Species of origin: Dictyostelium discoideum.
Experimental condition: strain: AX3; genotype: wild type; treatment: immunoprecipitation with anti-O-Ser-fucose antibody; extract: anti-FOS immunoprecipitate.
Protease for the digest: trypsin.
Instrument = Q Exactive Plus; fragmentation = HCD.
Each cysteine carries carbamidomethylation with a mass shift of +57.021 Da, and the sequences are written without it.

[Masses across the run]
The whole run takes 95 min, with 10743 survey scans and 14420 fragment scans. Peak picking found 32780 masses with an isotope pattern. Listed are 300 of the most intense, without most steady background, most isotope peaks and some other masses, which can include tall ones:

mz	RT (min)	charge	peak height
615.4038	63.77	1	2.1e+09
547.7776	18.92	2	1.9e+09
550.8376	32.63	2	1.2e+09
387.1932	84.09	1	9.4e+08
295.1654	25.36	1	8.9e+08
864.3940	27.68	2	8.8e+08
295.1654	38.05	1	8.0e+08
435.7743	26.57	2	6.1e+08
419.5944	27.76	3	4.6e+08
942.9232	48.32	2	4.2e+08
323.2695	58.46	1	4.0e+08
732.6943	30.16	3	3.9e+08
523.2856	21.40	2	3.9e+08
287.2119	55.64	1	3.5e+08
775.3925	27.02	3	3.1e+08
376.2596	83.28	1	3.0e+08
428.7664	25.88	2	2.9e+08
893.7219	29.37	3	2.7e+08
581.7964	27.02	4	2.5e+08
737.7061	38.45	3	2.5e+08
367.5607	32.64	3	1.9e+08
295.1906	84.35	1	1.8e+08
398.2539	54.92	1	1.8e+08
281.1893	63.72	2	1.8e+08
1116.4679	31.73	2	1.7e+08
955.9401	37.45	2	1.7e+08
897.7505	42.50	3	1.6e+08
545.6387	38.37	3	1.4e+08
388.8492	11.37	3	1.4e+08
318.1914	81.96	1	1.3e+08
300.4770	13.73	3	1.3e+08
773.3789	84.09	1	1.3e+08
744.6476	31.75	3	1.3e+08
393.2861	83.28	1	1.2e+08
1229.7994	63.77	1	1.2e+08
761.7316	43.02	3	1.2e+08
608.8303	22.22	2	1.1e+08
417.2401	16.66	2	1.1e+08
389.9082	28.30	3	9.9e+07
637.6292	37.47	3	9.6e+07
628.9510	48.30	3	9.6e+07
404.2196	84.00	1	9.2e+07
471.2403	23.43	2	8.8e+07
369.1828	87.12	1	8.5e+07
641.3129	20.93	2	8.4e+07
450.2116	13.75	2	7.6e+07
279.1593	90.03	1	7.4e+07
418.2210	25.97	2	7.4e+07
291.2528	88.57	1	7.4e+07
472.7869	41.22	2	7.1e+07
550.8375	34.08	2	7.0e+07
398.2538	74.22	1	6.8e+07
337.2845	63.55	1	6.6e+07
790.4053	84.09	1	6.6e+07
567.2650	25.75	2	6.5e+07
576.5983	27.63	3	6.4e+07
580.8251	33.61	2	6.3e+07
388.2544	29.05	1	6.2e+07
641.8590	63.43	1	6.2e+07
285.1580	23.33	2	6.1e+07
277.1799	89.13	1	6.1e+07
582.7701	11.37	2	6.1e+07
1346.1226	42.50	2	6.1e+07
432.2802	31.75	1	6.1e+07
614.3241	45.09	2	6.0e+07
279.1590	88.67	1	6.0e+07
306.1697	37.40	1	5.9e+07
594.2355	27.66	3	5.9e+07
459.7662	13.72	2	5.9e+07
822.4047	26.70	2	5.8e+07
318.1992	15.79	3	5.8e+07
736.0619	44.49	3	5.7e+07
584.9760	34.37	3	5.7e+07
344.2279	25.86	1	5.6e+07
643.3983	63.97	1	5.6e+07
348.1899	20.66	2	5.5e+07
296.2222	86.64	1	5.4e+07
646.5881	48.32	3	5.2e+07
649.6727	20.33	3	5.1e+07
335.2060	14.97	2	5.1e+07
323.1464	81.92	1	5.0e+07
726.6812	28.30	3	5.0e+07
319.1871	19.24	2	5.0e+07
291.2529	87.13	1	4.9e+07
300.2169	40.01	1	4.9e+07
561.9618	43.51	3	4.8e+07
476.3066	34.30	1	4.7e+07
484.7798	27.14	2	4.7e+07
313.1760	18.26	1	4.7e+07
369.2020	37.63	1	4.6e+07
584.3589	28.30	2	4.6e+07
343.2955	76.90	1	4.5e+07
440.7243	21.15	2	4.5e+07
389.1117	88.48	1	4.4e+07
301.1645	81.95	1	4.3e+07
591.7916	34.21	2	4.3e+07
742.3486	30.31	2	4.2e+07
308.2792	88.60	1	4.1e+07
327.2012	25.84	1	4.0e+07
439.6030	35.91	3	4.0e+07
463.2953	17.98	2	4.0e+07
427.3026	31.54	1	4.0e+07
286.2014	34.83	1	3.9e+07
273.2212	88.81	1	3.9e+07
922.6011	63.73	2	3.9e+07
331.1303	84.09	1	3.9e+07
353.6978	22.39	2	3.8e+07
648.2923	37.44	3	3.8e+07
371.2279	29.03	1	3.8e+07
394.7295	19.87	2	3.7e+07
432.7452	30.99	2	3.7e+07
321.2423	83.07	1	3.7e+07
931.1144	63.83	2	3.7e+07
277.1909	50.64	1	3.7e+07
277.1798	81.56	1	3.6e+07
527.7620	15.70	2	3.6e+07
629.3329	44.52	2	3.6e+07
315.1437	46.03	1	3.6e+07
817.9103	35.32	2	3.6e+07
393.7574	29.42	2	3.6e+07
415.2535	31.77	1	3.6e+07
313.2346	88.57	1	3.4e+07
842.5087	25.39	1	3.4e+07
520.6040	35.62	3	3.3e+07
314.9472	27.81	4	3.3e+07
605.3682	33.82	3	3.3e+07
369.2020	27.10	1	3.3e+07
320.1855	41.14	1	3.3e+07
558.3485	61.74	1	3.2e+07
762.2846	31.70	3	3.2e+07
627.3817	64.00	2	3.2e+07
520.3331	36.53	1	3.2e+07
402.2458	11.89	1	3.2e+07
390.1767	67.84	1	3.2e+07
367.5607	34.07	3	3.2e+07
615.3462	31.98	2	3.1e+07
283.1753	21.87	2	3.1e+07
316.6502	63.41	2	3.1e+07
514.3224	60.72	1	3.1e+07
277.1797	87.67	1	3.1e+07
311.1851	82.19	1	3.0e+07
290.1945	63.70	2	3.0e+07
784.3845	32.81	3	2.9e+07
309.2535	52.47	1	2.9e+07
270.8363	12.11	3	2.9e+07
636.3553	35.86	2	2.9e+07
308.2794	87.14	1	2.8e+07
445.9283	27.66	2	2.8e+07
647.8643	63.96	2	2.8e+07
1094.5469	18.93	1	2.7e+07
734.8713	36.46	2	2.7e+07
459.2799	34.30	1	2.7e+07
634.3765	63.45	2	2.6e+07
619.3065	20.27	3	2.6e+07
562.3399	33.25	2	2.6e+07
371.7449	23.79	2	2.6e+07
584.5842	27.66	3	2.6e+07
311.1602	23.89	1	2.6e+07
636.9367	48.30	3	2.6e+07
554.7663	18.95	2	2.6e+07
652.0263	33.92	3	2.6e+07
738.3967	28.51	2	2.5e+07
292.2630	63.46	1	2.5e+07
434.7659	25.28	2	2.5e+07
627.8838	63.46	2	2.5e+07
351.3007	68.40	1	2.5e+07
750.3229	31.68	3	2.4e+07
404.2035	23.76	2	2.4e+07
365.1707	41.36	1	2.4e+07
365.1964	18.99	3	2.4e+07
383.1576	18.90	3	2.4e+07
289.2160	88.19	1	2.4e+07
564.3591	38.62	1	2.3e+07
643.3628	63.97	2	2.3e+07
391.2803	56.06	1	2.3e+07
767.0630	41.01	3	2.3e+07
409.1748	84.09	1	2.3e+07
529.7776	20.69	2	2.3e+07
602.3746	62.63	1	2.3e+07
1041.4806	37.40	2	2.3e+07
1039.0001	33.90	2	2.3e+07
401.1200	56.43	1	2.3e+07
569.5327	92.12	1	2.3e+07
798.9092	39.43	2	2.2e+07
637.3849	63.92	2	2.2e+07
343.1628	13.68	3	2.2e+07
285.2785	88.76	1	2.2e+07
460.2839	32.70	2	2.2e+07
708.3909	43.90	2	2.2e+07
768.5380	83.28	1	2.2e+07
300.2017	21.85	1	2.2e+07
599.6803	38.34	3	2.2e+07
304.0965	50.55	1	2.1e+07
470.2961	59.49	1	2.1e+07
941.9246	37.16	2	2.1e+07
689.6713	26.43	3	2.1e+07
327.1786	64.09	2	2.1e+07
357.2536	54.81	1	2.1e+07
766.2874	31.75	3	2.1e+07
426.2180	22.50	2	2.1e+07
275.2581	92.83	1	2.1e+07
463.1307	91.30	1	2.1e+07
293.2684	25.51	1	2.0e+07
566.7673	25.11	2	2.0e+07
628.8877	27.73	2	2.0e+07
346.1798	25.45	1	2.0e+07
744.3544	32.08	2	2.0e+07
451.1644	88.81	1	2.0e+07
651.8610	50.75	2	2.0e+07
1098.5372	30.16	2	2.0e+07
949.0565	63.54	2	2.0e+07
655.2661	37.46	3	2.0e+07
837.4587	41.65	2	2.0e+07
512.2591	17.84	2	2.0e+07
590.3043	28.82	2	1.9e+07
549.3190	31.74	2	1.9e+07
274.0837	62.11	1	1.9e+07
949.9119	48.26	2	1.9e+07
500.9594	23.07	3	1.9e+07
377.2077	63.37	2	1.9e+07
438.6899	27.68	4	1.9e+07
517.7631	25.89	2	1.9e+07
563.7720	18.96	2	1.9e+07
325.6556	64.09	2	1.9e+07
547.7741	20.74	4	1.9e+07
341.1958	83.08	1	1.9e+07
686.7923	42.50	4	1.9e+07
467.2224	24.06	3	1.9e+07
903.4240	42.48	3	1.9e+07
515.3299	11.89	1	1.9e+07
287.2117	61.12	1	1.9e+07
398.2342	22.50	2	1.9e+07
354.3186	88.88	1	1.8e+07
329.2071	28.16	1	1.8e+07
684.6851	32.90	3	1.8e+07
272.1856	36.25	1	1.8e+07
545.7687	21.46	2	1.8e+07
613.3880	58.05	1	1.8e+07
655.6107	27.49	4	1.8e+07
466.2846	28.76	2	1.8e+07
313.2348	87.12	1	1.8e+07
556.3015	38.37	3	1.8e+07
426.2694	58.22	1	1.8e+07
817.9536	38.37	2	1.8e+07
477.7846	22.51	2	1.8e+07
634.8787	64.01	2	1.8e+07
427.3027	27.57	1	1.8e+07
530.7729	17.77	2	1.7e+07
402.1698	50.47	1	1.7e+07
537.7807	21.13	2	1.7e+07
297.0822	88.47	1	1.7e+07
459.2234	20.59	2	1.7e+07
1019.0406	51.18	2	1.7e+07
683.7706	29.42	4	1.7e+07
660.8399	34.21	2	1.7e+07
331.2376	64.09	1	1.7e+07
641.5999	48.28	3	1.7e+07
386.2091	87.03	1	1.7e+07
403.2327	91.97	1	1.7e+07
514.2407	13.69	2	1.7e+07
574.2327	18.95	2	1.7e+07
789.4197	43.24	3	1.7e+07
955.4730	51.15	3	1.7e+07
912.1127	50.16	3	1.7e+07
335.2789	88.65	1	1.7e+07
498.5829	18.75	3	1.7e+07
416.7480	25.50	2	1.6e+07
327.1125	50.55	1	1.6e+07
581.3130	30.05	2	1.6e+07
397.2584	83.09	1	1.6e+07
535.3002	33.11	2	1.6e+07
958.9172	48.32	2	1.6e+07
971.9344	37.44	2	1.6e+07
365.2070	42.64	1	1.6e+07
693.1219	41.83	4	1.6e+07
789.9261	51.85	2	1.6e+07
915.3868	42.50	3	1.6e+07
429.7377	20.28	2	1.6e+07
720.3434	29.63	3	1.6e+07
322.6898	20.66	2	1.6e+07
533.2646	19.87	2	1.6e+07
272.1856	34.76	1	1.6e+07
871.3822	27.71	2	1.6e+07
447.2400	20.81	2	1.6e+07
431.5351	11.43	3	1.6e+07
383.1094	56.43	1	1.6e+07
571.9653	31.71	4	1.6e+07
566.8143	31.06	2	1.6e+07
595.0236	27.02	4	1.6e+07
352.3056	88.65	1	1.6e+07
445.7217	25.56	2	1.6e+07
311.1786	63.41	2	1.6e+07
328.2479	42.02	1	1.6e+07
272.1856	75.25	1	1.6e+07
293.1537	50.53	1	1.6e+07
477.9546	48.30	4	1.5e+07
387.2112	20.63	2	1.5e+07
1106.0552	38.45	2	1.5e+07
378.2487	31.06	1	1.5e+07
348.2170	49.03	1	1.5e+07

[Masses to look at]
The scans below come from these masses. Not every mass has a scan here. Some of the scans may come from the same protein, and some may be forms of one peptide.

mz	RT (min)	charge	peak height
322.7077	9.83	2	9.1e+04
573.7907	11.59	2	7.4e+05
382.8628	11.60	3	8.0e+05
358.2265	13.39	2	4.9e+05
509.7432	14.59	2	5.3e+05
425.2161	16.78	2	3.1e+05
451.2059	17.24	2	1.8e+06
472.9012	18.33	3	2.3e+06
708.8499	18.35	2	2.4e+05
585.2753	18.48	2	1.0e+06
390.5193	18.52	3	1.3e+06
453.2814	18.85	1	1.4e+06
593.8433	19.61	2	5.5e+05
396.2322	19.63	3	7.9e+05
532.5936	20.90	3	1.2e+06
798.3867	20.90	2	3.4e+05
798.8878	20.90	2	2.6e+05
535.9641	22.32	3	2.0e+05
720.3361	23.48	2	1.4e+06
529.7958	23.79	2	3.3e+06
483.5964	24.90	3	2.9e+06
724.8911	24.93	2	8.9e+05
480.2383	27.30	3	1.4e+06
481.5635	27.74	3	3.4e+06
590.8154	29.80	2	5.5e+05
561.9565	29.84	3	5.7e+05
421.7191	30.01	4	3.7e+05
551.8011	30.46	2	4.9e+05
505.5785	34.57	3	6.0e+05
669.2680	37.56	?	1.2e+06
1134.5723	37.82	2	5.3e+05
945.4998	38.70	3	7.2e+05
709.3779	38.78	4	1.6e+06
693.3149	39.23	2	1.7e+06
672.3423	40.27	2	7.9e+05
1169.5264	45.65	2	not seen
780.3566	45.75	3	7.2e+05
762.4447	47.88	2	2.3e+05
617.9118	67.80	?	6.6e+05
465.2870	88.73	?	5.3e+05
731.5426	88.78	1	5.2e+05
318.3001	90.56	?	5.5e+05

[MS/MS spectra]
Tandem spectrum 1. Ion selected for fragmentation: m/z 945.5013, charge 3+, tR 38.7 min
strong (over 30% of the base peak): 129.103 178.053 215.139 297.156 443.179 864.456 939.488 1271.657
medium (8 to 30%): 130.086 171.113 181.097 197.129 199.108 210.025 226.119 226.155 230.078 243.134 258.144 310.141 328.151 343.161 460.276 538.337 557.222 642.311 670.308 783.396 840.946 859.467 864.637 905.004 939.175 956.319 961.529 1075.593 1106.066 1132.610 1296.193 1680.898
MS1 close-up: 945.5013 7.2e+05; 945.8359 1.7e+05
Assigned peaks: 129.103: y(1)-H2O | 130.086: y(1)-NH3 | 215.139: a(2) | 243.134: b(2) | 258.144: y(2)-H2O | 297.156: int PQA | 310.141: int PTE-H2O | 328.151: int PTE | 343.161: int DNI | 443.179: int PTED | 460.276: y(4) | 557.222: int PTEDN | 670.308: int PTEDNI | 840.946: y(15)²⁺ | 864.456: y(23)³⁺ | 905.004: y(16)²⁺ | 939.175: precursor-H2O³⁺ | 939.488: precursor-NH3³⁺ | 961.529: y(17)²⁺ | 1132.610: y(20)²⁺ | 1271.657: y(11) | 1296.193: y(23)²⁺ | 1680.898: y(15)
Peptide candidates:
- ELPTEDNILKPQALPKDEINDIAEK via the M+1 peak | high, 90%
Source protein: B box-type domain-containing protein (DDB_G0283255, Q54RD1)

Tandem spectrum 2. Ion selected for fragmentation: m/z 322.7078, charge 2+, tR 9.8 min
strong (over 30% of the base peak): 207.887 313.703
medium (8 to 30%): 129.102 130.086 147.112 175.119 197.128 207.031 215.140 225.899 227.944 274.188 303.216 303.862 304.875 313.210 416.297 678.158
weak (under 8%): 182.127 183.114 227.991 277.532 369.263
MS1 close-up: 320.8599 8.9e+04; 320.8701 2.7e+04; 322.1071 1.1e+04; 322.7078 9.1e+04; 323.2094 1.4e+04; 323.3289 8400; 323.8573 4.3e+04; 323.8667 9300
Assigned peaks: no ion series assigned
Peptide candidates: unassigned

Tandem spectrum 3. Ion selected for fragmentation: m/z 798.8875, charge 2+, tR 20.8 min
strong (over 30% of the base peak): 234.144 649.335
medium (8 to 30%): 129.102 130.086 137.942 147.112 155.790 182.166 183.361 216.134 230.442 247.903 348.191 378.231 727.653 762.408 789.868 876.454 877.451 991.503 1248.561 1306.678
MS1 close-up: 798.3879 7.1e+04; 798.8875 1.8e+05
Assigned peaks: 129.102: y(1)-H2O | 130.086: y(1)-NH3 | 147.112: y(1) | 216.134: y(2)-H2O | 234.144: y(2) | 348.191: y(3) | 649.335: b(5) | 762.408: b(6) | 789.868: precursor-NH3²⁺ | 876.454: b(7) | 877.451: b(7) isotope | 1248.561: b(10)
Peptide candidates:
- RLYTDLNNEENSK via the M+1 peak | very high, 99%
Source protein: B box-type domain-containing protein (DDB_G0283255, Q54RD1)

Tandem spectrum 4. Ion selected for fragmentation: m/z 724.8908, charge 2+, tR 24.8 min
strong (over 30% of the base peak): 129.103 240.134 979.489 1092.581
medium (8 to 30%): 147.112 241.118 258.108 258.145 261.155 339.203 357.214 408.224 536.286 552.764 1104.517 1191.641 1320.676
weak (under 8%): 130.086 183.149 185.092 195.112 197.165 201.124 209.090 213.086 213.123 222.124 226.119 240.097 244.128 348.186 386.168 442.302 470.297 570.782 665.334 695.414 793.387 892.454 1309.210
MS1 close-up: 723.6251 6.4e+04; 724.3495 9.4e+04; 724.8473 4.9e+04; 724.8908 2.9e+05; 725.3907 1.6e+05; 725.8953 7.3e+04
Assigned peaks: 129.103: y(1)-H2O | 130.086: y(1)-NH3 | 147.112: y(1) | 201.124: int IS | 240.097: int QE-H2O | 240.134: b(2)-H2O | 241.118: b(2)-NH3 | 244.128: y(2)-NH3 | 258.108: int QE | 258.145: b(2) | 261.155: y(2) | 339.203: b(3)-H2O | 357.214: b(3) | 386.168: int QEQ | 408.224: y(3) | 442.302: a(4) | 470.297: b(4) | 536.286: y(4) | 665.334: y(5) | 793.387: y(6) | 892.454: y(7) | 979.489: y(8) | 1092.581: y(9) | 1191.641: y(10) | 1320.676: y(11)
Peptide candidates:
- KEVISVQEQFNK | very high, 99%
Source protein: B box-type domain-containing protein (DDB_G0283255, Q54RD1)

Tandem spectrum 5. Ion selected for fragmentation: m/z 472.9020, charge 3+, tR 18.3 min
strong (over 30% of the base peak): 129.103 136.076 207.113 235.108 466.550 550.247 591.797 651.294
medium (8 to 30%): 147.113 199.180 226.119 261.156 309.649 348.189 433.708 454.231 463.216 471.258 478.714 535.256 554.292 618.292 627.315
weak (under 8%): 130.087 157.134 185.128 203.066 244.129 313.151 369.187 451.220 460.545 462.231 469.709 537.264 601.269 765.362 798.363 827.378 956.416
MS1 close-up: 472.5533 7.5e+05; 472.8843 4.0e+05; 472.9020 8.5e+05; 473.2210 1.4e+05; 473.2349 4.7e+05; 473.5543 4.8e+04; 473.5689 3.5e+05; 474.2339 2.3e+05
Assigned peaks: 129.103: y(1)-H2O | 130.087: y(1)-NH3 | 136.076: imm. Y | 147.113: y(1) | 157.134: int AL-CO | 185.128: int AL | 207.113: a(2) | 235.108: b(2) | 244.129: y(2)-NH3 | 261.156: y(2) | 348.189: b(3) | 462.231: y(4) | 469.709: y(8)-H2O²⁺ | 478.714: y(8)²⁺ | 535.256: y(9)²⁺ | 591.797: y(10)²⁺ | 627.315: y(11)²⁺ | 827.378: y(7) | 956.416: y(8)
Peptide candidates:
- YALIENNHSNNK | very high, 99%
Source protein: B box-type domain-containing protein (DDB_G0283255, Q54RD1)
Further peaks fit a co-eluting peptide: KLDNM[+15.9949]FTSDSNK (3+, m/z 472.55): 463.216: y(4) | 471.258: b(4) | 550.247: y(5) | 618.292: b(5) | 651.294: y(6) | 765.362: b(6) | 798.363: y(7)

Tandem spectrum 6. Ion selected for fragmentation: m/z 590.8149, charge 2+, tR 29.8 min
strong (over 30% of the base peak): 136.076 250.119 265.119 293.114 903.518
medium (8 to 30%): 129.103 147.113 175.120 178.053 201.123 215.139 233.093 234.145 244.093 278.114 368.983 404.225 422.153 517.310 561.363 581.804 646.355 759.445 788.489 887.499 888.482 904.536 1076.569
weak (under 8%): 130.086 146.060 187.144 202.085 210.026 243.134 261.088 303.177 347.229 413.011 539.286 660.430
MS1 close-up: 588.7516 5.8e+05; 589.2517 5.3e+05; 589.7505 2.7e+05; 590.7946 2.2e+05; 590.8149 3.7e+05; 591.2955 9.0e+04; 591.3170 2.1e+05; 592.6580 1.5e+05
Assigned peaks: 129.103: y(1)-H2O | 130.086: y(1)-NH3 | 136.076: imm. Y | 147.113: y(1) | 187.144: int TL-CO | 201.123: int VT | 215.139: int TL | 234.145: y(2) | 244.093: int DQ | 250.119: a(2) | 261.088: b(2)-NH3 | 278.114: b(2) | 347.229: y(3) | 561.363: y(5) | 581.804: precursor-H2O²⁺ | 660.430: y(6) | 788.489: y(7) | 903.518: y(8)
Peptide candidates:
- NYDQVTLISK | very high, 99%
Source protein: Putative uncharacterized protein DDB_G0277255 (DDB_G0277255, Q86K40)
Further peaks fit a co-eluting peptide: YEELQITAGR (2+, m/z 590.30): 175.120: y(1) | 293.114: b(2) | 303.177: y(3) | 404.225: y(4) | 422.153: b(3) | 517.310: y(5) | 887.499: y(8)

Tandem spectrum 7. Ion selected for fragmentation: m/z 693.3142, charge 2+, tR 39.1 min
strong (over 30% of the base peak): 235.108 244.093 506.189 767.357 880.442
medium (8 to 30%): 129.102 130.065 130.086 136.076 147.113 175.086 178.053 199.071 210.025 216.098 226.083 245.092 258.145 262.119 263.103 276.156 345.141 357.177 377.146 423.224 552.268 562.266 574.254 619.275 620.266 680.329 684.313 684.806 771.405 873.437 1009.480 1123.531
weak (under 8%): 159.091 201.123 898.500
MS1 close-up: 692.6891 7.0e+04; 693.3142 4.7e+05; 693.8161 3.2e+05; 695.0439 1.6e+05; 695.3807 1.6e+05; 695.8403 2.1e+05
Assigned peaks: 129.102: y(1)-H2O | 130.086: y(1)-NH3 | 147.113: y(1) | 201.123: int IS | 216.098: int SQ | 226.083: int NE-H2O | 235.108: a(2) | 244.093: int NE | 245.092: b(2)-H2O | 258.145: y(2)-H2O | 262.119: int FN | 263.103: b(2) | 276.156: y(2) | 345.141: int SQE | 357.177: int NEI | 377.146: b(3) | 423.224: y(3) | 506.189: b(4) | 552.268: y(4) | 562.266: y(9)²⁺ | 619.275: b(5) | 680.329: y(5) | 684.313: precursor-H2O²⁺ | 684.806: precursor-NH3²⁺ | 767.357: y(6) | 880.442: y(7) | 1009.480: y(8) | 1123.531: y(9)
Peptide candidates:
- DFNEISQEFEK | very high, 99%
Source protein: B box-type domain-containing protein (DDB_G0283255, Q54RD1)

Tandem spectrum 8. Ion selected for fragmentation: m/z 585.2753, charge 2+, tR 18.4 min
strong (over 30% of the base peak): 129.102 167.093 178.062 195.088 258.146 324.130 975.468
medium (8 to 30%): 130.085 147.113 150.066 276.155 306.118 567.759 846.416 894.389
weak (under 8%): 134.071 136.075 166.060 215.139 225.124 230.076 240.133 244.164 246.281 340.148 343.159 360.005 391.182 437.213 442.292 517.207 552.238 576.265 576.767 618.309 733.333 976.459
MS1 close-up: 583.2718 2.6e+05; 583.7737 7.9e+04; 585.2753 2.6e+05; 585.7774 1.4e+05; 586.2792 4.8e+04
Assigned peaks: 129.102: y(1)-H2O | 130.085: y(1)-NH3 | 147.113: y(1) | 167.093: a(2) | 195.088: b(2) | 230.076: int DN | 258.146: y(2)-H2O | 276.155: y(2) | 306.118: b(3)-H2O | 324.130: b(3) | 343.159: int LDN | 391.182: y(3) | 437.213: b(4) | 552.238: b(5) | 576.265: precursor-H2O²⁺ | 576.767: precursor-NH3²⁺ | 618.309: y(5) | 733.333: y(6) | 846.416: y(7) | 894.389: b(8) | 975.468: y(8)
Peptide candidates:
- GHELDNLDEK | very high, 99%
Source protein: B box-type domain-containing protein (DDB_G0283255, Q54RD1)

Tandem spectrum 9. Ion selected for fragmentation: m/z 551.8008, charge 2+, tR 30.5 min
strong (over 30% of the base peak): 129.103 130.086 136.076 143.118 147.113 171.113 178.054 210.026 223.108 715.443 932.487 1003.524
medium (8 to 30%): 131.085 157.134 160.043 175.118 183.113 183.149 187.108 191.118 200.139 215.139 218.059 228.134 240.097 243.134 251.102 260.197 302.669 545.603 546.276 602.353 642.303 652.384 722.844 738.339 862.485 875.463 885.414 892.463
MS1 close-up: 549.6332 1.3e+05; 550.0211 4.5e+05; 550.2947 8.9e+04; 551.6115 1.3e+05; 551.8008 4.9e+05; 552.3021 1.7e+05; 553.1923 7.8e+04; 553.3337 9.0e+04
Assigned peaks: 129.103: y(1)-H2O | 130.086: y(1)-NH3 | 143.118: a(2) | 147.113: y(1) | 171.113: b(2) | 200.139: a(3) | 228.134: b(3) | 260.197: y(2) | 602.353: y(5) | 875.463: y(7) | 932.487: y(8) | 1003.524: y(9)
Peptide candidates:
- VAGCIENVLK | very high, 99%
Source protein: DH domain-containing protein (gxcC, Q54P24)

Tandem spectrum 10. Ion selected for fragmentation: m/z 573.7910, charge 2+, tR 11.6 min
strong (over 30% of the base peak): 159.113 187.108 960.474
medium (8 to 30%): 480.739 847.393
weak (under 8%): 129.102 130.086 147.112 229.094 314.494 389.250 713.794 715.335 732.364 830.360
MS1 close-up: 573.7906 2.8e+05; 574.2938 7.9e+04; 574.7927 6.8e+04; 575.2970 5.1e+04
Assigned peaks: 129.102: y(1)-H2O | 130.086: y(1)-NH3 | 147.112: y(1) | 159.113: a(2) | 187.108: b(2) | 229.094: int NN | 389.250: y(3) | 480.739: y(8)²⁺ | 715.335: y(6)-NH3 | 732.364: y(6) | 830.360: y(7)-NH3 | 847.393: y(7) | 960.474: y(8)
Peptide candidates:
- SVLDNNDNKK | very high, 99%
Source protein: B box-type domain-containing protein (DDB_G0283255, Q54RD1)

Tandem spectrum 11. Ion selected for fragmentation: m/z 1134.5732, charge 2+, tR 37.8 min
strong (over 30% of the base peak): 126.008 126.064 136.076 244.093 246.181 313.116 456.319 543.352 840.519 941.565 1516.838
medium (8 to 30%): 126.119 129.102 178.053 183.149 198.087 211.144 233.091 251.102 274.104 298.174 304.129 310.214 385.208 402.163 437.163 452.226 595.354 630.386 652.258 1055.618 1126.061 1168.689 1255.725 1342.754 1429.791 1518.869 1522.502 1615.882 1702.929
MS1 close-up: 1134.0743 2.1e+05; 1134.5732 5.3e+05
Assigned peaks: 129.102: y(1)-H2O | 136.076: imm. Y | 183.149: int PL-CO | 211.144: int PL | 233.091: b(2)-H2O | 244.093: int DQ | 246.181: y(2) | 251.102: b(2) | 274.104: int SAD | 298.174: int PLS | 304.129: b(3)-H2O | 310.214: int PIV | 385.208: int PLSS | 402.163: int SADQ | 437.163: b(4) | 456.319: y(4) | 543.352: y(5) | 630.386: y(6) | 652.258: b(6) | 840.519: y(8) | 941.565: y(9) | 1055.618: y(10) | 1168.689: y(11) | 1255.725: y(12) | 1342.754: y(13) | 1429.791: y(14) | 1516.838: y(15) | 1615.882: y(16) | 1702.929: y(17)
Peptide candidates:
- YSADQSVSSSSLNTPLSSPIVK via the M+1 peak | very high, 99%
Source protein: Putative uncharacterized protein DDB_G0277255 (DDB_G0277255, Q86K40)

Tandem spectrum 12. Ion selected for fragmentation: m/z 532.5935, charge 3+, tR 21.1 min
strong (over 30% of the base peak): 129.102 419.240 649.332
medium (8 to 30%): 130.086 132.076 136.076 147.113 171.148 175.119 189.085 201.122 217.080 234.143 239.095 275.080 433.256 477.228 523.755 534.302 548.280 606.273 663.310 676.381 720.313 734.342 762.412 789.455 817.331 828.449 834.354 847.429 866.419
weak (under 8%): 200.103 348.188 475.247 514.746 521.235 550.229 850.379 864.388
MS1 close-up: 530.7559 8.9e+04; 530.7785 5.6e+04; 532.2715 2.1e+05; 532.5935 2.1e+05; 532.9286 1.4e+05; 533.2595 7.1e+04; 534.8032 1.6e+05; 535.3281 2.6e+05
Assigned peaks: 129.102: y(1)-H2O | 130.086: y(1)-NH3 | 136.076: imm. Y | 147.113: y(1) | 189.085: int TD-CO | 217.080: int TD | 234.143: y(2) | 348.188: y(3) | 433.256: b(3) | 477.228: y(4) | 534.302: b(4) | 606.273: y(5) | 649.332: b(5) | 720.313: y(6) | 762.412: b(6) | 817.331: y(7)-NH3 | 834.354: y(7)
Peptide candidates:
- RLYTDLNNEENSK | very high, 99%
Source protein: B box-type domain-containing protein (DDB_G0283255, Q54RD1)

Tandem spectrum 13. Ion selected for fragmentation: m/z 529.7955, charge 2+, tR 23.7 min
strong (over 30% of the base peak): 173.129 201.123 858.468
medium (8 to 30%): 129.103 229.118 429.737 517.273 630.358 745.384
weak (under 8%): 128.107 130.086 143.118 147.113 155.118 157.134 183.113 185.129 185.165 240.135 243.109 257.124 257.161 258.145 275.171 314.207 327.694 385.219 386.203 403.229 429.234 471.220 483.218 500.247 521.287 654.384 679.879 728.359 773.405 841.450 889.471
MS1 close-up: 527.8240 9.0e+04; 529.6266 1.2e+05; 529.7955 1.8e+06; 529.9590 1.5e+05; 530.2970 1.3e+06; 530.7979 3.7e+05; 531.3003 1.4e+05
Assigned peaks: 129.103: y(1)-H2O | 130.086: y(1)-NH3 | 147.113: y(1) | 173.129: a(2) | 183.113: b(2)-H2O | 201.123: b(2) | 229.118: int ID | 243.109: int NQ | 257.124: int QQ | 257.161: y(2)-H2O | 258.145: y(2)-NH3 | 275.171: y(2) | 314.207: b(3) | 385.219: y(3)-H2O | 386.203: y(3)-NH3 | 403.229: y(3) | 429.234: b(4) | 429.737: y(7)²⁺ | 471.220: int DLNQ | 500.247: y(4)-NH3 | 517.273: y(4) | 521.287: precursor-NH3²⁺ | 630.358: y(5) | 728.359: y(6)-NH3 | 745.384: y(6) | 858.468: y(7)
Peptide candidates:
- TVIDLNQQK | very high, 99%
Source protein: B box-type domain-containing protein (DDB_G0283255, Q54RD1)

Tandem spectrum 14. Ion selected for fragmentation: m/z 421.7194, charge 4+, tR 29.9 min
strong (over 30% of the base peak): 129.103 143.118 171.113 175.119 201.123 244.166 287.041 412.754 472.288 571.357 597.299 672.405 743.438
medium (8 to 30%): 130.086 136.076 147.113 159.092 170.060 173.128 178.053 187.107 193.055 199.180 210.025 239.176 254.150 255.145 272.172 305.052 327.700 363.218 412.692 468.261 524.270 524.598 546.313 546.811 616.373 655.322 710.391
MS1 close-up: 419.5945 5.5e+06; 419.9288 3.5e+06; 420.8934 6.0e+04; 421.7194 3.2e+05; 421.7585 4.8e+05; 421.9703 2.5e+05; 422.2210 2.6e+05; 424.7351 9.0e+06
Assigned peaks: 129.103: y(1)-H2O | 130.086: y(1)-NH3 | 147.113: y(1) | 244.166: y(2) | 363.218: y(3)-H2O | 468.261: y(4) | 524.270: y(13)³⁺ | 597.299: y(5) | 710.391: y(6)
Peptide candidates:
- IKICLDCALESHPK | high, 90%
Source protein: B box-type domain-containing protein (DDB_G0283255, Q54RD1)

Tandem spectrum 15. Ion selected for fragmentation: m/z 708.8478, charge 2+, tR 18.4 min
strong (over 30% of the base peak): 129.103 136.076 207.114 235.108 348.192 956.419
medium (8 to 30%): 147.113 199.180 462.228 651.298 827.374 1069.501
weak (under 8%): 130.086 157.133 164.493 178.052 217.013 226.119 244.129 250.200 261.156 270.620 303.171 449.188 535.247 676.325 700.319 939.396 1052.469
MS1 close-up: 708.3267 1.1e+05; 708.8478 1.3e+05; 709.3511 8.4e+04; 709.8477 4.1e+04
The same neutral mass as scan 5, in a different charge state and at about the same time. The peaks in common include that scan's b(2), b(3), y(1), y(2), y(4), y(7) and y(8).
Assigned peaks: 129.103: y(1)-H2O | 130.086: y(1)-NH3 | 136.076: imm. Y | 147.113: y(1) | 207.114: a(2) | 235.108: b(2) | 244.129: y(2)-NH3 | 261.156: y(2) | 348.192: b(3) | 462.228: y(4) | 827.374: y(7) | 939.396: y(8)-NH3 | 956.419: y(8) | 1052.469: y(9)-NH3 | 1069.501: y(9)
Peptide candidates:
- YALIENNHSNNK | very high, 99%
Source protein: B box-type domain-containing protein (DDB_G0283255, Q54RD1)

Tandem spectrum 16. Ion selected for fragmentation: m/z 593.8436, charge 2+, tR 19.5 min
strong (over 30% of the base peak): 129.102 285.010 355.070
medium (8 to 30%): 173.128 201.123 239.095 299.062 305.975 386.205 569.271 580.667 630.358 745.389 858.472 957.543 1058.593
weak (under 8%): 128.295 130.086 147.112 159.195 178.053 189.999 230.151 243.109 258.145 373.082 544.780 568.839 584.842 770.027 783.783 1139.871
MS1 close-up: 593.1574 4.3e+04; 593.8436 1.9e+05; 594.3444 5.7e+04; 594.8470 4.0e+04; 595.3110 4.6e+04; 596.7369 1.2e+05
Relative to scan 13, the neutral mass is about 128.10 Da heavier. The peaks in common include scan 13's y(1), y(5), y(6) and y(7).
Assigned peaks: 129.102: y(1)-H2O | 130.086: y(1)-NH3 | 147.112: y(1) | 230.151: b(2) | 258.145: y(2)-NH3 | 386.205: y(3)-NH3 | 584.842: precursor-H2O²⁺ | 630.358: y(5) | 745.389: y(6) | 858.472: y(7) | 957.543: y(8) | 1058.593: y(9)
Peptide candidates:
- KTVIDLNQQK | very high, 99%
Source protein: B box-type domain-containing protein (DDB_G0283255, Q54RD1)

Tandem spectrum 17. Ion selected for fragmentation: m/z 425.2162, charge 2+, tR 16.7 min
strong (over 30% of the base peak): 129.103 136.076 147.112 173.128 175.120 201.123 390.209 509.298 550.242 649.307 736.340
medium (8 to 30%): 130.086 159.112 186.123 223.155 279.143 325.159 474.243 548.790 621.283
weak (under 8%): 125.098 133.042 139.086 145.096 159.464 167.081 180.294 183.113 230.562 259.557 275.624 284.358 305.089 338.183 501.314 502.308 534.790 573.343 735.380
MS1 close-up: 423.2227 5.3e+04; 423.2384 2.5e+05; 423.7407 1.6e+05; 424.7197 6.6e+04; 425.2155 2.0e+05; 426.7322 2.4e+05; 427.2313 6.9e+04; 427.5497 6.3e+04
Assigned peaks: 133.042: imm. C(cam) | 173.128: a(2) | 175.120: y(1) | 183.113: b(2)-H2O | 201.123: b(2) | 275.624: y(5)²⁺ | 305.089: int CGS | 325.159: y(6)²⁺ | 390.209: y(4) | 550.242: y(5) | 649.307: y(6) | 736.340: y(7)
Peptide candidates:
- LSVCGSAR | high, 90%
Source protein: Expansin-like protein 8 (expl8, Q54C80)

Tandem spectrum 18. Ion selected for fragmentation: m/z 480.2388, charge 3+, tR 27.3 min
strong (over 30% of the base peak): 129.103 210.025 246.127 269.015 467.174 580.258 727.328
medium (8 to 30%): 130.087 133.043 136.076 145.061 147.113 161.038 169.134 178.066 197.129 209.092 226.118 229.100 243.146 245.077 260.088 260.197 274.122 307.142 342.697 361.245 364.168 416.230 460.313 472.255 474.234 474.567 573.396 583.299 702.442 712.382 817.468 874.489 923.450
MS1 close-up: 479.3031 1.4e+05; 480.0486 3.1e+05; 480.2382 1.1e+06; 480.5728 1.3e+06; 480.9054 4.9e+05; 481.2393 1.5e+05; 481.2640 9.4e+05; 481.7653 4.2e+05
Assigned peaks: 129.103: y(1)-H2O | 130.087: y(1)-NH3 | 133.043: a(1) | 147.113: y(1) | 246.127: a(2) | 274.122: b(2) | 307.142: y(2) | 364.168: y(5)²⁺ | 467.174: y(3) | 474.234: precursor-H2O³⁺ | 474.567: precursor-NH3³⁺ | 580.258: y(4) | 583.299: y(9)²⁺ | 712.382: b(6) | 727.328: y(5) | 923.450: y(7)
Peptide candidates:
- CLNKPVFLCCK | very high, 99%
Source protein: B box-type domain-containing protein (DDB_G0283255, Q54RD1)

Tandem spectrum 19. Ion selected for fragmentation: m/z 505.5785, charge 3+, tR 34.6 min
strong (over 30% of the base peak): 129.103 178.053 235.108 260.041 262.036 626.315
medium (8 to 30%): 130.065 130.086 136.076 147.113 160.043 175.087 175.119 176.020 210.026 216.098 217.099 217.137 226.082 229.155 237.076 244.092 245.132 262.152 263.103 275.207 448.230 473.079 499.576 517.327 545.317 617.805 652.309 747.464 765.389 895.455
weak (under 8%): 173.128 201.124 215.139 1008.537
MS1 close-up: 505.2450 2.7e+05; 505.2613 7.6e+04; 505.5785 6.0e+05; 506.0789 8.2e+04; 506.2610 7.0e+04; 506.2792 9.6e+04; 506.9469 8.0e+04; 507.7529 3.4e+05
Assigned peaks: 129.103: y(1)-H2O | 130.086: y(1)-NH3 | 147.113: y(1) | 235.108: a(2) | 263.103: b(2) | 275.207: y(2) | 448.230: y(7)²⁺ | 617.805: y(10)-NH3²⁺ | 626.315: y(10)²⁺ | 895.455: y(7) | 1008.537: y(8)
Peptide candidates:
- DFNEISQEFEKK via the M+1 peak | high, 90%
Source protein: B box-type domain-containing protein (DDB_G0283255, Q54RD1)

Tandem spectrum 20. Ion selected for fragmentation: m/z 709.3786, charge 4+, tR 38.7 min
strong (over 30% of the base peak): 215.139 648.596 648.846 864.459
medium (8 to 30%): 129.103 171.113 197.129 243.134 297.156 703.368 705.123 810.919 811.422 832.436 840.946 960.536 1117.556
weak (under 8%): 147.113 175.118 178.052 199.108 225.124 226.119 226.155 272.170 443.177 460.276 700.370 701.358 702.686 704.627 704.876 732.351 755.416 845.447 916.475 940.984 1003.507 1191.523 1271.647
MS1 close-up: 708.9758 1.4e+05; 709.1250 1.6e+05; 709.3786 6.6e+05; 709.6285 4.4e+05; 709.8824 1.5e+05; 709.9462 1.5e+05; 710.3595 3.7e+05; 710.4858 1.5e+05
Assigned peaks: 129.103: y(1)-H2O | 147.113: y(1) | 215.139: a(2) | 225.124: b(2)-H2O | 243.134: b(2) | 297.156: int PQA | 443.177: int PTED | 460.276: y(4) | 648.596: y(23)⁴⁺ | 648.846: y(23)⁴⁺ isotope | 704.627: precursor-H2O⁴⁺ | 704.876: precursor-NH3⁴⁺ | 705.123: precursor-NH3⁴⁺ isotope | 755.416: y(20)³⁺ | 832.436: y(15)-NH3²⁺ | 840.946: y(15)²⁺ | 864.459: y(23)³⁺ | 1271.647: y(11)
Peptide candidates:
- ELPTEDNILKPQALPKDEINDIAEK via the M+1 peak | high, 85%
- other | very low, 15%
Source protein: B box-type domain-containing protein (DDB_G0283255, Q54RD1)

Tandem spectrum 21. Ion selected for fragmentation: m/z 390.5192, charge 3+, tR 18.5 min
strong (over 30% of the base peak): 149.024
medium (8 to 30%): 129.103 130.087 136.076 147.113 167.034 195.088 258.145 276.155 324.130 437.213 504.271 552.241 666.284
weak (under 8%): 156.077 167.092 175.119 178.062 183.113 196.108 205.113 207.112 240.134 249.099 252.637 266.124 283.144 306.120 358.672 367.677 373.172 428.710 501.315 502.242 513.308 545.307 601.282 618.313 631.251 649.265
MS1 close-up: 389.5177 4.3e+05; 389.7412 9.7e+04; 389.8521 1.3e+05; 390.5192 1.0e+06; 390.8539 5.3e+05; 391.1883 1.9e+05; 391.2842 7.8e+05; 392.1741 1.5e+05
Same neutral mass as scan 8, at another charge and at about the same time. The peaks in common include scan 8's b(2), b(3), b(4), b(5), y(1), y(2) and y(5).
Assigned peaks: 129.103: y(1)-H2O | 130.087: y(1)-NH3 | 147.113: y(1) | 167.092: a(2) | 195.088: b(2) | 252.637: y(4)²⁺ | 258.145: y(2)-H2O | 276.155: y(2) | 306.120: b(3)-H2O | 324.130: b(3) | 373.172: y(3)-H2O | 437.213: b(4) | 504.271: y(4) | 552.241: b(5) | 601.282: y(5)-NH3 | 618.313: y(5) | 666.284: b(6)
Peptide candidates:
- GHELDNLDEK | very high, 99%
Source protein: B box-type domain-containing protein (DDB_G0283255, Q54RD1)

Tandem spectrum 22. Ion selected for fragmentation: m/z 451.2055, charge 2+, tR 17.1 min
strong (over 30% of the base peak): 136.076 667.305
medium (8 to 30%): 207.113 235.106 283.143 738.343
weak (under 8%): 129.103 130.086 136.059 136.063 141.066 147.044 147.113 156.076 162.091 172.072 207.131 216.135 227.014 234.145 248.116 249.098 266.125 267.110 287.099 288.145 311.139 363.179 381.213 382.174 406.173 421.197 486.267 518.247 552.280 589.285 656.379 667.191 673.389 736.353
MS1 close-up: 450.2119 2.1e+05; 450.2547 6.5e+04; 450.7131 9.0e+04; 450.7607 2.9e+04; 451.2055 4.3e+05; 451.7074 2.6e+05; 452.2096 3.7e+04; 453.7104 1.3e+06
Assigned peaks: 129.103: y(1)-H2O | 130.086: y(1)-NH3 | 136.076: imm. Y | 147.113: y(1) | 172.072: int GN | 207.113: a(2) | 216.135: y(2)-H2O | 234.145: y(2) | 235.106: b(2) | 287.099: int DGN | 381.213: y(3) | 406.173: int GNFS | 552.280: y(5) | 667.305: y(6) | 738.343: y(7)
Peptide candidates:
- YADGNFSK | very high, 99%
Source protein: B box-type domain-containing protein (DDB_G0283255, Q54RD1)

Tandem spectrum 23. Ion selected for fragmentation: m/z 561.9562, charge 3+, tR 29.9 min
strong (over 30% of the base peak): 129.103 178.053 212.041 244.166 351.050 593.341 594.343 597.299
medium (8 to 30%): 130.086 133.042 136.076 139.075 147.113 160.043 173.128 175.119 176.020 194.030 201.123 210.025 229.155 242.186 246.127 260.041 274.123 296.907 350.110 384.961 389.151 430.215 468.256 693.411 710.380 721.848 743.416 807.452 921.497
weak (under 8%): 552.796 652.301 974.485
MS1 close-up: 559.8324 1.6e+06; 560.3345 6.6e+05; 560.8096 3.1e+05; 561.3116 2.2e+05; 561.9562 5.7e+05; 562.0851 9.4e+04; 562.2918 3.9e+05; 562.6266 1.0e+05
The same neutral mass as scan 14, in a different charge state and at about the same time. Shared peaks include scan 14's y(1), y(2), y(4), y(5) and y(6).
Assigned peaks: 129.103: y(1)-H2O | 130.086: y(1)-NH3 | 133.042: imm. C(cam) | 147.113: y(1) | 242.186: b(2) | 244.166: y(2) | 468.256: y(4) | 597.299: y(5) | 710.380: y(6) | 721.848: y(12)²⁺ | 743.416: b(6) | 974.485: b(8)
Peptide candidates:
- IKICLDCALESHPK | very high, 99%
Source protein: B box-type domain-containing protein (DDB_G0283255, Q54RD1)

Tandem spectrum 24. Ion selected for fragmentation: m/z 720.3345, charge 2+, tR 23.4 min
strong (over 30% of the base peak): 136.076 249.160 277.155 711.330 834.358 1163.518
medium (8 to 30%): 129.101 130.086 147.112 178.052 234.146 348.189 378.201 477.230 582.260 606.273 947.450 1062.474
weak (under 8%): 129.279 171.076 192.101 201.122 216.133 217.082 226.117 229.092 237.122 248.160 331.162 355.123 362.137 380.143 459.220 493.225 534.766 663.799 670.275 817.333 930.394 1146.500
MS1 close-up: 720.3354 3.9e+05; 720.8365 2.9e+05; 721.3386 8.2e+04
Compared with scan 12, the neutral mass is about 156.10 Da lighter. The peaks in common include scan 12's y(1), y(2), y(3), y(4), y(5) and y(7). Shifted by that mass: scan 12's b(3) to 277.155 (b(2) here), b(4) to 378.201 (b(3) here), b(5) to 493.225 (b(4) here).
Assigned peaks: 129.101: y(1)-H2O | 130.086: y(1)-NH3 | 136.076: imm. Y | 147.112: y(1) | 216.133: y(2)-H2O | 217.082: int TD | 229.092: int NN | 234.146: y(2) | 249.160: a(2) | 277.155: b(2) | 331.162: y(3)-NH3 | 348.189: y(3) | 362.137: int YTD-H2O | 378.201: b(3) | 380.143: int YTD | 459.220: y(4)-H2O | 477.230: y(4) | 493.225: b(4) | 582.260: y(10)²⁺ | 606.273: y(5) | 663.799: y(11)²⁺ | 711.330: precursor-H2O²⁺ | 817.333: y(7)-NH3 | 834.358: y(7) | 947.450: y(8) | 1062.474: y(9) | 1146.500: y(10)-NH3 | 1163.518: y(10)
Peptide candidates:
- LYTDLNNEENSK | very high, 99%
Source protein: B box-type domain-containing protein (DDB_G0283255, Q54RD1)

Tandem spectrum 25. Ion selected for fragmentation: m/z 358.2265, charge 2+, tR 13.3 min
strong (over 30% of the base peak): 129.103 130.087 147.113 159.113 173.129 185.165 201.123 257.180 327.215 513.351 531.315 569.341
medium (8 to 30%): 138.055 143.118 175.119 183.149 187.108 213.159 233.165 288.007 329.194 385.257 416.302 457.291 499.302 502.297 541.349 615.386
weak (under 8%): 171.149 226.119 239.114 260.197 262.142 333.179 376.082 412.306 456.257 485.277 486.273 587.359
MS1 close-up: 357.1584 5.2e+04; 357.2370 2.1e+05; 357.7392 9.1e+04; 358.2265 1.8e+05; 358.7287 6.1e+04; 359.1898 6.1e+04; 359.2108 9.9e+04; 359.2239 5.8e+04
Assigned peaks: no ion series assigned
Peptide candidates: no reliable match

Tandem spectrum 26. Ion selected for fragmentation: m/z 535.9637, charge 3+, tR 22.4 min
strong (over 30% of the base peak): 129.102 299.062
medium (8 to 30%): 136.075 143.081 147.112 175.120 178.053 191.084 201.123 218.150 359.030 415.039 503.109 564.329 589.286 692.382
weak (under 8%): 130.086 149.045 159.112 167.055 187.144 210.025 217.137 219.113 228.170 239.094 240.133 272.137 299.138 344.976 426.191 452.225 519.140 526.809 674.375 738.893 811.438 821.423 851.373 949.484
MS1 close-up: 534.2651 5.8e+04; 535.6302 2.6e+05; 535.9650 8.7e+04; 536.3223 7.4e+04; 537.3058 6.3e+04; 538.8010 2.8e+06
Assigned peaks: 175.120: y(1) | 240.133: b(2)-H2O | 564.329: y(4) | 674.375: y(11)²⁺ | 692.382: y(5) | 738.893: y(12)²⁺ | 821.423: y(6) | 949.484: y(7)
Peptide candidates:
- KEVISVQEQFNKR via the M+1 peak | very high, 99%
Source protein: B box-type domain-containing protein (DDB_G0283255, Q54RD1)

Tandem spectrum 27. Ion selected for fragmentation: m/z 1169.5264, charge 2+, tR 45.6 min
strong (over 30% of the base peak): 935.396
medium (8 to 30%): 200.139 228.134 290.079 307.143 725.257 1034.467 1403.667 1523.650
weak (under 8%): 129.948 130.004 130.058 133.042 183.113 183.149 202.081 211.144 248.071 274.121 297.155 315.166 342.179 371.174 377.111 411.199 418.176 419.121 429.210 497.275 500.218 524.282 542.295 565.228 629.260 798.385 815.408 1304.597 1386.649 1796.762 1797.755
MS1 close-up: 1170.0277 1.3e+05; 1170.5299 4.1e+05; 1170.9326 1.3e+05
Assigned peaks: 133.042: imm. C(cam) | 183.149: int PL-CO | 200.139: a(2) | 202.081: int NS | 211.144: int PL | 228.134: b(2) | 248.071: int SC | 274.121: int LC | 290.079: int CE | 297.155: int INS-H2O | 307.143: y(2) | 315.166: int INS | 342.179: b(3) | 371.174: int PLC | 377.111: int SCE | 411.199: b(4)-H2O | 418.176: y(3)-H2O | 419.121: int CEE | 429.210: b(4) | 500.218: int PLCE | 524.282: b(5)-H2O | 542.295: b(5) | 565.228: y(4) | 629.260: int PLCEE | 725.257: y(5) | 798.385: b(7)-NH3 | 815.408: b(7) | 935.396: y(7) | 1034.467: y(8) | 1304.597: b(11) | 1386.649: b(12)-NH3 | 1403.667: b(12) | 1523.650: y(12) | 1796.762: y(14) | 1797.755: y(14) isotope
Peptide candidates:
- NINSLCISCELVPLCEECK | very high, 99%
Source protein: B box-type domain-containing protein (DDB_G0283255, Q54RD1)

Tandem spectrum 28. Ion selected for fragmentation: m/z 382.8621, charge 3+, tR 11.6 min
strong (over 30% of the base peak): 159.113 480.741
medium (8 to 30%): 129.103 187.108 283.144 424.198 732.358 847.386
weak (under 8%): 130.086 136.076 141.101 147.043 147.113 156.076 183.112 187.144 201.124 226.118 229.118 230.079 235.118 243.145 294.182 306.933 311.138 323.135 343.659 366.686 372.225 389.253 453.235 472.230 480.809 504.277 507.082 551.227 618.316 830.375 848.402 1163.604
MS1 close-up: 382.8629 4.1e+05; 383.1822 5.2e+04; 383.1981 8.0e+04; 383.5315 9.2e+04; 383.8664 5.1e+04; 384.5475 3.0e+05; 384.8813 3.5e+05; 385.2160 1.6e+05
Same neutral mass as scan 10, at another charge and at about the same time. The peaks in common include that scan's b(2), y(1), y(3), y(6), y(7) and y(8)²⁺.
Assigned peaks: 129.103: y(1)-H2O | 130.086: y(1)-NH3 | 147.113: y(1) | 159.113: a(2) | 187.108: b(2) | 201.124: int LD-CO | 229.118: int LD | 230.079: int DN | 243.145: int NK | 366.686: y(6)²⁺ | 372.225: y(3)-NH3 | 389.253: y(3) | 424.198: y(7)²⁺ | 472.230: y(8)-NH3²⁺ | 480.741: y(8)²⁺ | 504.277: y(4) | 618.316: y(5) | 732.358: y(6) | 830.375: y(7)-NH3 | 847.386: y(7)
Peptide candidates:
- SVLDNNDNKK | very high, 99%
Source protein: B box-type domain-containing protein (DDB_G0283255, Q54RD1)

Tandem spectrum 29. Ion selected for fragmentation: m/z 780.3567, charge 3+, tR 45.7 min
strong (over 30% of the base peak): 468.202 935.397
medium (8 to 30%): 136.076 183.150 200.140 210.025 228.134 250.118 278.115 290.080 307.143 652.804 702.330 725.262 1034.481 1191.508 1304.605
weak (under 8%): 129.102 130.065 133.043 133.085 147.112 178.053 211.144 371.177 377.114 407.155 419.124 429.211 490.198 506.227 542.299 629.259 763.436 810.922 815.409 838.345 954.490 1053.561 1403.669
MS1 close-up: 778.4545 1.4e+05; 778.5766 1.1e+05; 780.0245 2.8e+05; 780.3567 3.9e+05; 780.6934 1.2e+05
Assigned peaks: 129.102: y(1)-H2O | 133.043: imm. C(cam) | 147.112: y(1) | 183.150: int PL-CO | 200.140: a(2) | 211.144: int PL | 228.134: b(2) | 290.080: int CE | 307.143: y(2) | 371.177: int PLC | 377.114: int SCE | 419.124: int CEE | 429.211: b(4) | 468.202: y(7)²⁺ | 490.198: int ISCE | 542.299: b(5) | 629.259: int PLCEE | 702.330: b(6) | 725.262: y(5) | 815.409: b(7) | 838.345: y(6) | 935.397: y(7) | 1034.481: y(8) | 1191.508: b(10) | 1304.605: b(11) | 1403.669: b(12)
Peptide candidates:
- NINSLCISCELVPLCEECK via the M+1 peak | very high, 99%
Source protein: B box-type domain-containing protein (DDB_G0283255, Q54RD1)

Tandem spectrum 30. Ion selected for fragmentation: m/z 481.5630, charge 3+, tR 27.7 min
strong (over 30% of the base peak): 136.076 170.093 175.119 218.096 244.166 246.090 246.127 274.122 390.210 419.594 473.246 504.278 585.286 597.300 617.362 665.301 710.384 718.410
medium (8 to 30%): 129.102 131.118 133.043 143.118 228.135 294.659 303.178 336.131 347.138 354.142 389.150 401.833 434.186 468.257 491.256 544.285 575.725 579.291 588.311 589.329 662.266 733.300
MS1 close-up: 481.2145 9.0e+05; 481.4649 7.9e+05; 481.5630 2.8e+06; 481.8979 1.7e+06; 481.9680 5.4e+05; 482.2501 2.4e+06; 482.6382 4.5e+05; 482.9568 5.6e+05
Compared with scan 23, the neutral mass is about 241.18 Da lighter. Recurring here: scan 23's y(2), y(4), y(5) and y(6). Shifted by that mass: scan 23's b(8) to 733.300 (b(6) here).
Assigned peaks: 129.102: y(1)-H2O | 133.043: imm. C(cam) | 244.166: y(2) | 246.127: a(2) | 274.122: b(2) | 336.131: int ESH-H2O | 354.142: int ESH | 389.150: int CLD | 468.257: y(4) | 579.291: y(5)-H2O | 585.286: y(10)²⁺ | 597.300: y(5) | 662.266: b(5) | 665.301: y(11)²⁺ | 710.384: y(6) | 733.300: b(6)
Peptide candidates:
- ICLDCALESHPK | very high, 99%
Source protein: B box-type domain-containing protein (DDB_G0283255, Q54RD1)
Further peaks fit a co-eluting peptide: NMTISIER (2+, m/z 482.25): 175.119: y(1) | 246.090: b(2) | 347.138: b(3) | 504.278: y(4) | 617.362: y(5) | 718.410: y(6)

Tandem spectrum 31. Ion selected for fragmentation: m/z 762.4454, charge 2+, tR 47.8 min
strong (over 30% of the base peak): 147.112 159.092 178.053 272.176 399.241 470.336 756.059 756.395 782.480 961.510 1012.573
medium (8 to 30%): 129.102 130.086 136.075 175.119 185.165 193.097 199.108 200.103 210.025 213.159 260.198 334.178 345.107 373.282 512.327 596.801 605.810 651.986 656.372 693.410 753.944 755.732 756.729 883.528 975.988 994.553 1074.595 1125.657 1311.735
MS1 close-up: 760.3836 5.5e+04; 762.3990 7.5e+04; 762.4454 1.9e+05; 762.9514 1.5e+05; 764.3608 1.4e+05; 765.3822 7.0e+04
Assigned peaks: 129.102: y(1)-H2O | 130.086: y(1)-NH3 | 147.112: y(1) | 159.092: imm. W | 185.165: a(2) | 199.108: int TP | 213.159: b(2) | 260.198: y(2) | 373.282: y(3) | 399.241: b(3) | 470.336: y(4) | 512.327: b(4) | 656.372: y(11)²⁺ | 782.480: y(7) | 883.528: y(8) | 994.553: y(9)-H2O | 1012.573: y(9) | 1125.657: y(10) | 1311.735: y(11)
Peptide candidates:
- LVWIETPTNPLLK | very high, 99%
Source protein: Cystathionine gamma-lyase (cysA, Q55DV9)

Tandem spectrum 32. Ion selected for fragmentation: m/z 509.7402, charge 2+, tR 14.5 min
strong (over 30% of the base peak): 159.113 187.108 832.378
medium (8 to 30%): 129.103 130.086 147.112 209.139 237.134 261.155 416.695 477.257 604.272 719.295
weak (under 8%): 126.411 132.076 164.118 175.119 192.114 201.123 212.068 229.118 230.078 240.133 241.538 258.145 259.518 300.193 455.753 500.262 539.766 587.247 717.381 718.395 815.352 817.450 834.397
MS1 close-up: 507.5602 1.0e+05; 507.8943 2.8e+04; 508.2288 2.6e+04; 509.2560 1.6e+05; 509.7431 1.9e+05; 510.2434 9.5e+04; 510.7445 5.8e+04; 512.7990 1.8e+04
Relative to scan 28, the neutral mass is about 128.10 Da lighter. Shared peaks include scan 28's b(2) and y(1). Moved by the same mass, divided by the ion's charge: that scan's y(3) to 261.155 (y(2) here), y(6) to 604.272 (y(5) here), y(7) to 719.295 (y(6) here), y(8)²⁺ to 416.695 (y(7)²⁺ here).
Assigned peaks: 129.103: y(1)-H2O | 130.086: y(1)-NH3 | 147.112: y(1) | 159.113: a(2) | 187.108: b(2) | 201.123: int LD-CO | 229.118: int LD | 230.078: int DN | 261.155: y(2) | 300.193: b(3) | 416.695: y(7)²⁺ | 587.247: y(5)-NH3 | 604.272: y(5) | 719.295: y(6) | 815.352: y(7)-NH3 | 832.378: y(7)
Peptide candidates:
- SVLDNNDNK | high, 90%
Source protein: B box-type domain-containing protein (DDB_G0283255, Q54RD1)

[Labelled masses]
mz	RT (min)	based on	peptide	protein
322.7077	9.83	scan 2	no label	-
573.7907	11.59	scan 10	SVLDNNDNKK	B box-type domain-containing protein (Q54RD1)
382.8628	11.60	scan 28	SVLDNNDNKK	B box-type domain-containing protein (Q54RD1)
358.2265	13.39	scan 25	no label	-
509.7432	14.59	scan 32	SVLDNNDNK	B box-type domain-containing protein (Q54RD1)
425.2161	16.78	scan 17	LSVCGSAR	expl8
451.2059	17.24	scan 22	YADGNFSK	B box-type domain-containing protein (Q54RD1)
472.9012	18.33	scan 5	YALIENNHSNNK	B box-type domain-containing protein (Q54RD1)
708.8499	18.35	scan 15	YALIENNHSNNK	B box-type domain-containing protein (Q54RD1)
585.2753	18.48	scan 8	GHELDNLDEK	B box-type domain-containing protein (Q54RD1)
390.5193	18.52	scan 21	GHELDNLDEK	B box-type domain-containing protein (Q54RD1)
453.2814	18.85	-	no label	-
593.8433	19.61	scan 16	KTVIDLNQQK	B box-type domain-containing protein (Q54RD1)
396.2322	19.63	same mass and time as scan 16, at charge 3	KTVIDLNQQK	B box-type domain-containing protein (Q54RD1)
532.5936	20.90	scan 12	RLYTDLNNEENSK	B box-type domain-containing protein (Q54RD1)
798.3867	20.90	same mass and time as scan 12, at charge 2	RLYTDLNNEENSK	B box-type domain-containing protein (Q54RD1)
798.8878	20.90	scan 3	RLYTDLNNEENSK via the M+1 peak	B box-type domain-containing protein (Q54RD1)
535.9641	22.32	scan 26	KEVISVQEQFNKR via the M+1 peak	B box-type domain-containing protein (Q54RD1)
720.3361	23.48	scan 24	LYTDLNNEENSK	B box-type domain-containing protein (Q54RD1)
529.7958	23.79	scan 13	TVIDLNQQK	B box-type domain-containing protein (Q54RD1)
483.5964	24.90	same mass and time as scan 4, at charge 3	KEVISVQEQFNK	B box-type domain-containing protein (Q54RD1)
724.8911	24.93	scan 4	KEVISVQEQFNK	B box-type domain-containing protein (Q54RD1)
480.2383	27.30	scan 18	CLNKPVFLCCK	B box-type domain-containing protein (Q54RD1)
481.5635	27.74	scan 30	ICLDCALESHPK	B box-type domain-containing protein (Q54RD1)
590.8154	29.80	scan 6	NYDQVTLISK	DDB_G0277255
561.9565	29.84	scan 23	IKICLDCALESHPK	B box-type domain-containing protein (Q54RD1)
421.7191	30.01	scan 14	IKICLDCALESHPK	B box-type domain-containing protein (Q54RD1)
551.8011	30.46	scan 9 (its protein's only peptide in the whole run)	VAGCIENVLK	gxcC (rests on one peptide)
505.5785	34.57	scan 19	DFNEISQEFEKK via the M+1 peak	B box-type domain-containing protein (Q54RD1)
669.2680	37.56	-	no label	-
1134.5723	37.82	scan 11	YSADQSVSSSSLNTPLSSPIVK via the M+1 peak	DDB_G0277255
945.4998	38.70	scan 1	ELPTEDNILKPQALPKDEINDIAEK via the M+1 peak	B box-type domain-containing protein (Q54RD1)
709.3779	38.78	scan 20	ELPTEDNILKPQALPKDEINDIAEK via the M+1 peak	B box-type domain-containing protein (Q54RD1)
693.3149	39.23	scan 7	DFNEISQEFEK	B box-type domain-containing protein (Q54RD1)
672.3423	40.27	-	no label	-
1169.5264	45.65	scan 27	NINSLCISCELVPLCEECK	B box-type domain-containing protein (Q54RD1)
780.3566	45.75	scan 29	NINSLCISCELVPLCEECK via the M+1 peak	B box-type domain-containing protein (Q54RD1)
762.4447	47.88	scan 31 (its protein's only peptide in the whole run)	LVWIETPTNPLLK	cysA (rests on one peptide)
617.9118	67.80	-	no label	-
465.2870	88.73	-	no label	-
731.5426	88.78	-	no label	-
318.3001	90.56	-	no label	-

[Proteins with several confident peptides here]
- Scans 1, 3, 4, 5, 7, 8, 10, 12, 13, 14, 15, 16, 18, 19, 20, 21, 22, 23, 24, 26, 27, 28, 29, 30 and 32: 18 peptides of B box-type domain-containing protein (DDB_G0283255, Q54RD1). These scans cover residues 289-313, 316-371, 386-404, 409-418, 430-442, 447-466 and 469-481 of its 570 residues.
- Scans 6 and 11: 2 peptides of Putative uncharacterized protein DDB_G0277255 (DDB_G0277255, Q86K40). These scans cover residues 104-113 and 722-743 of its 1123 residues.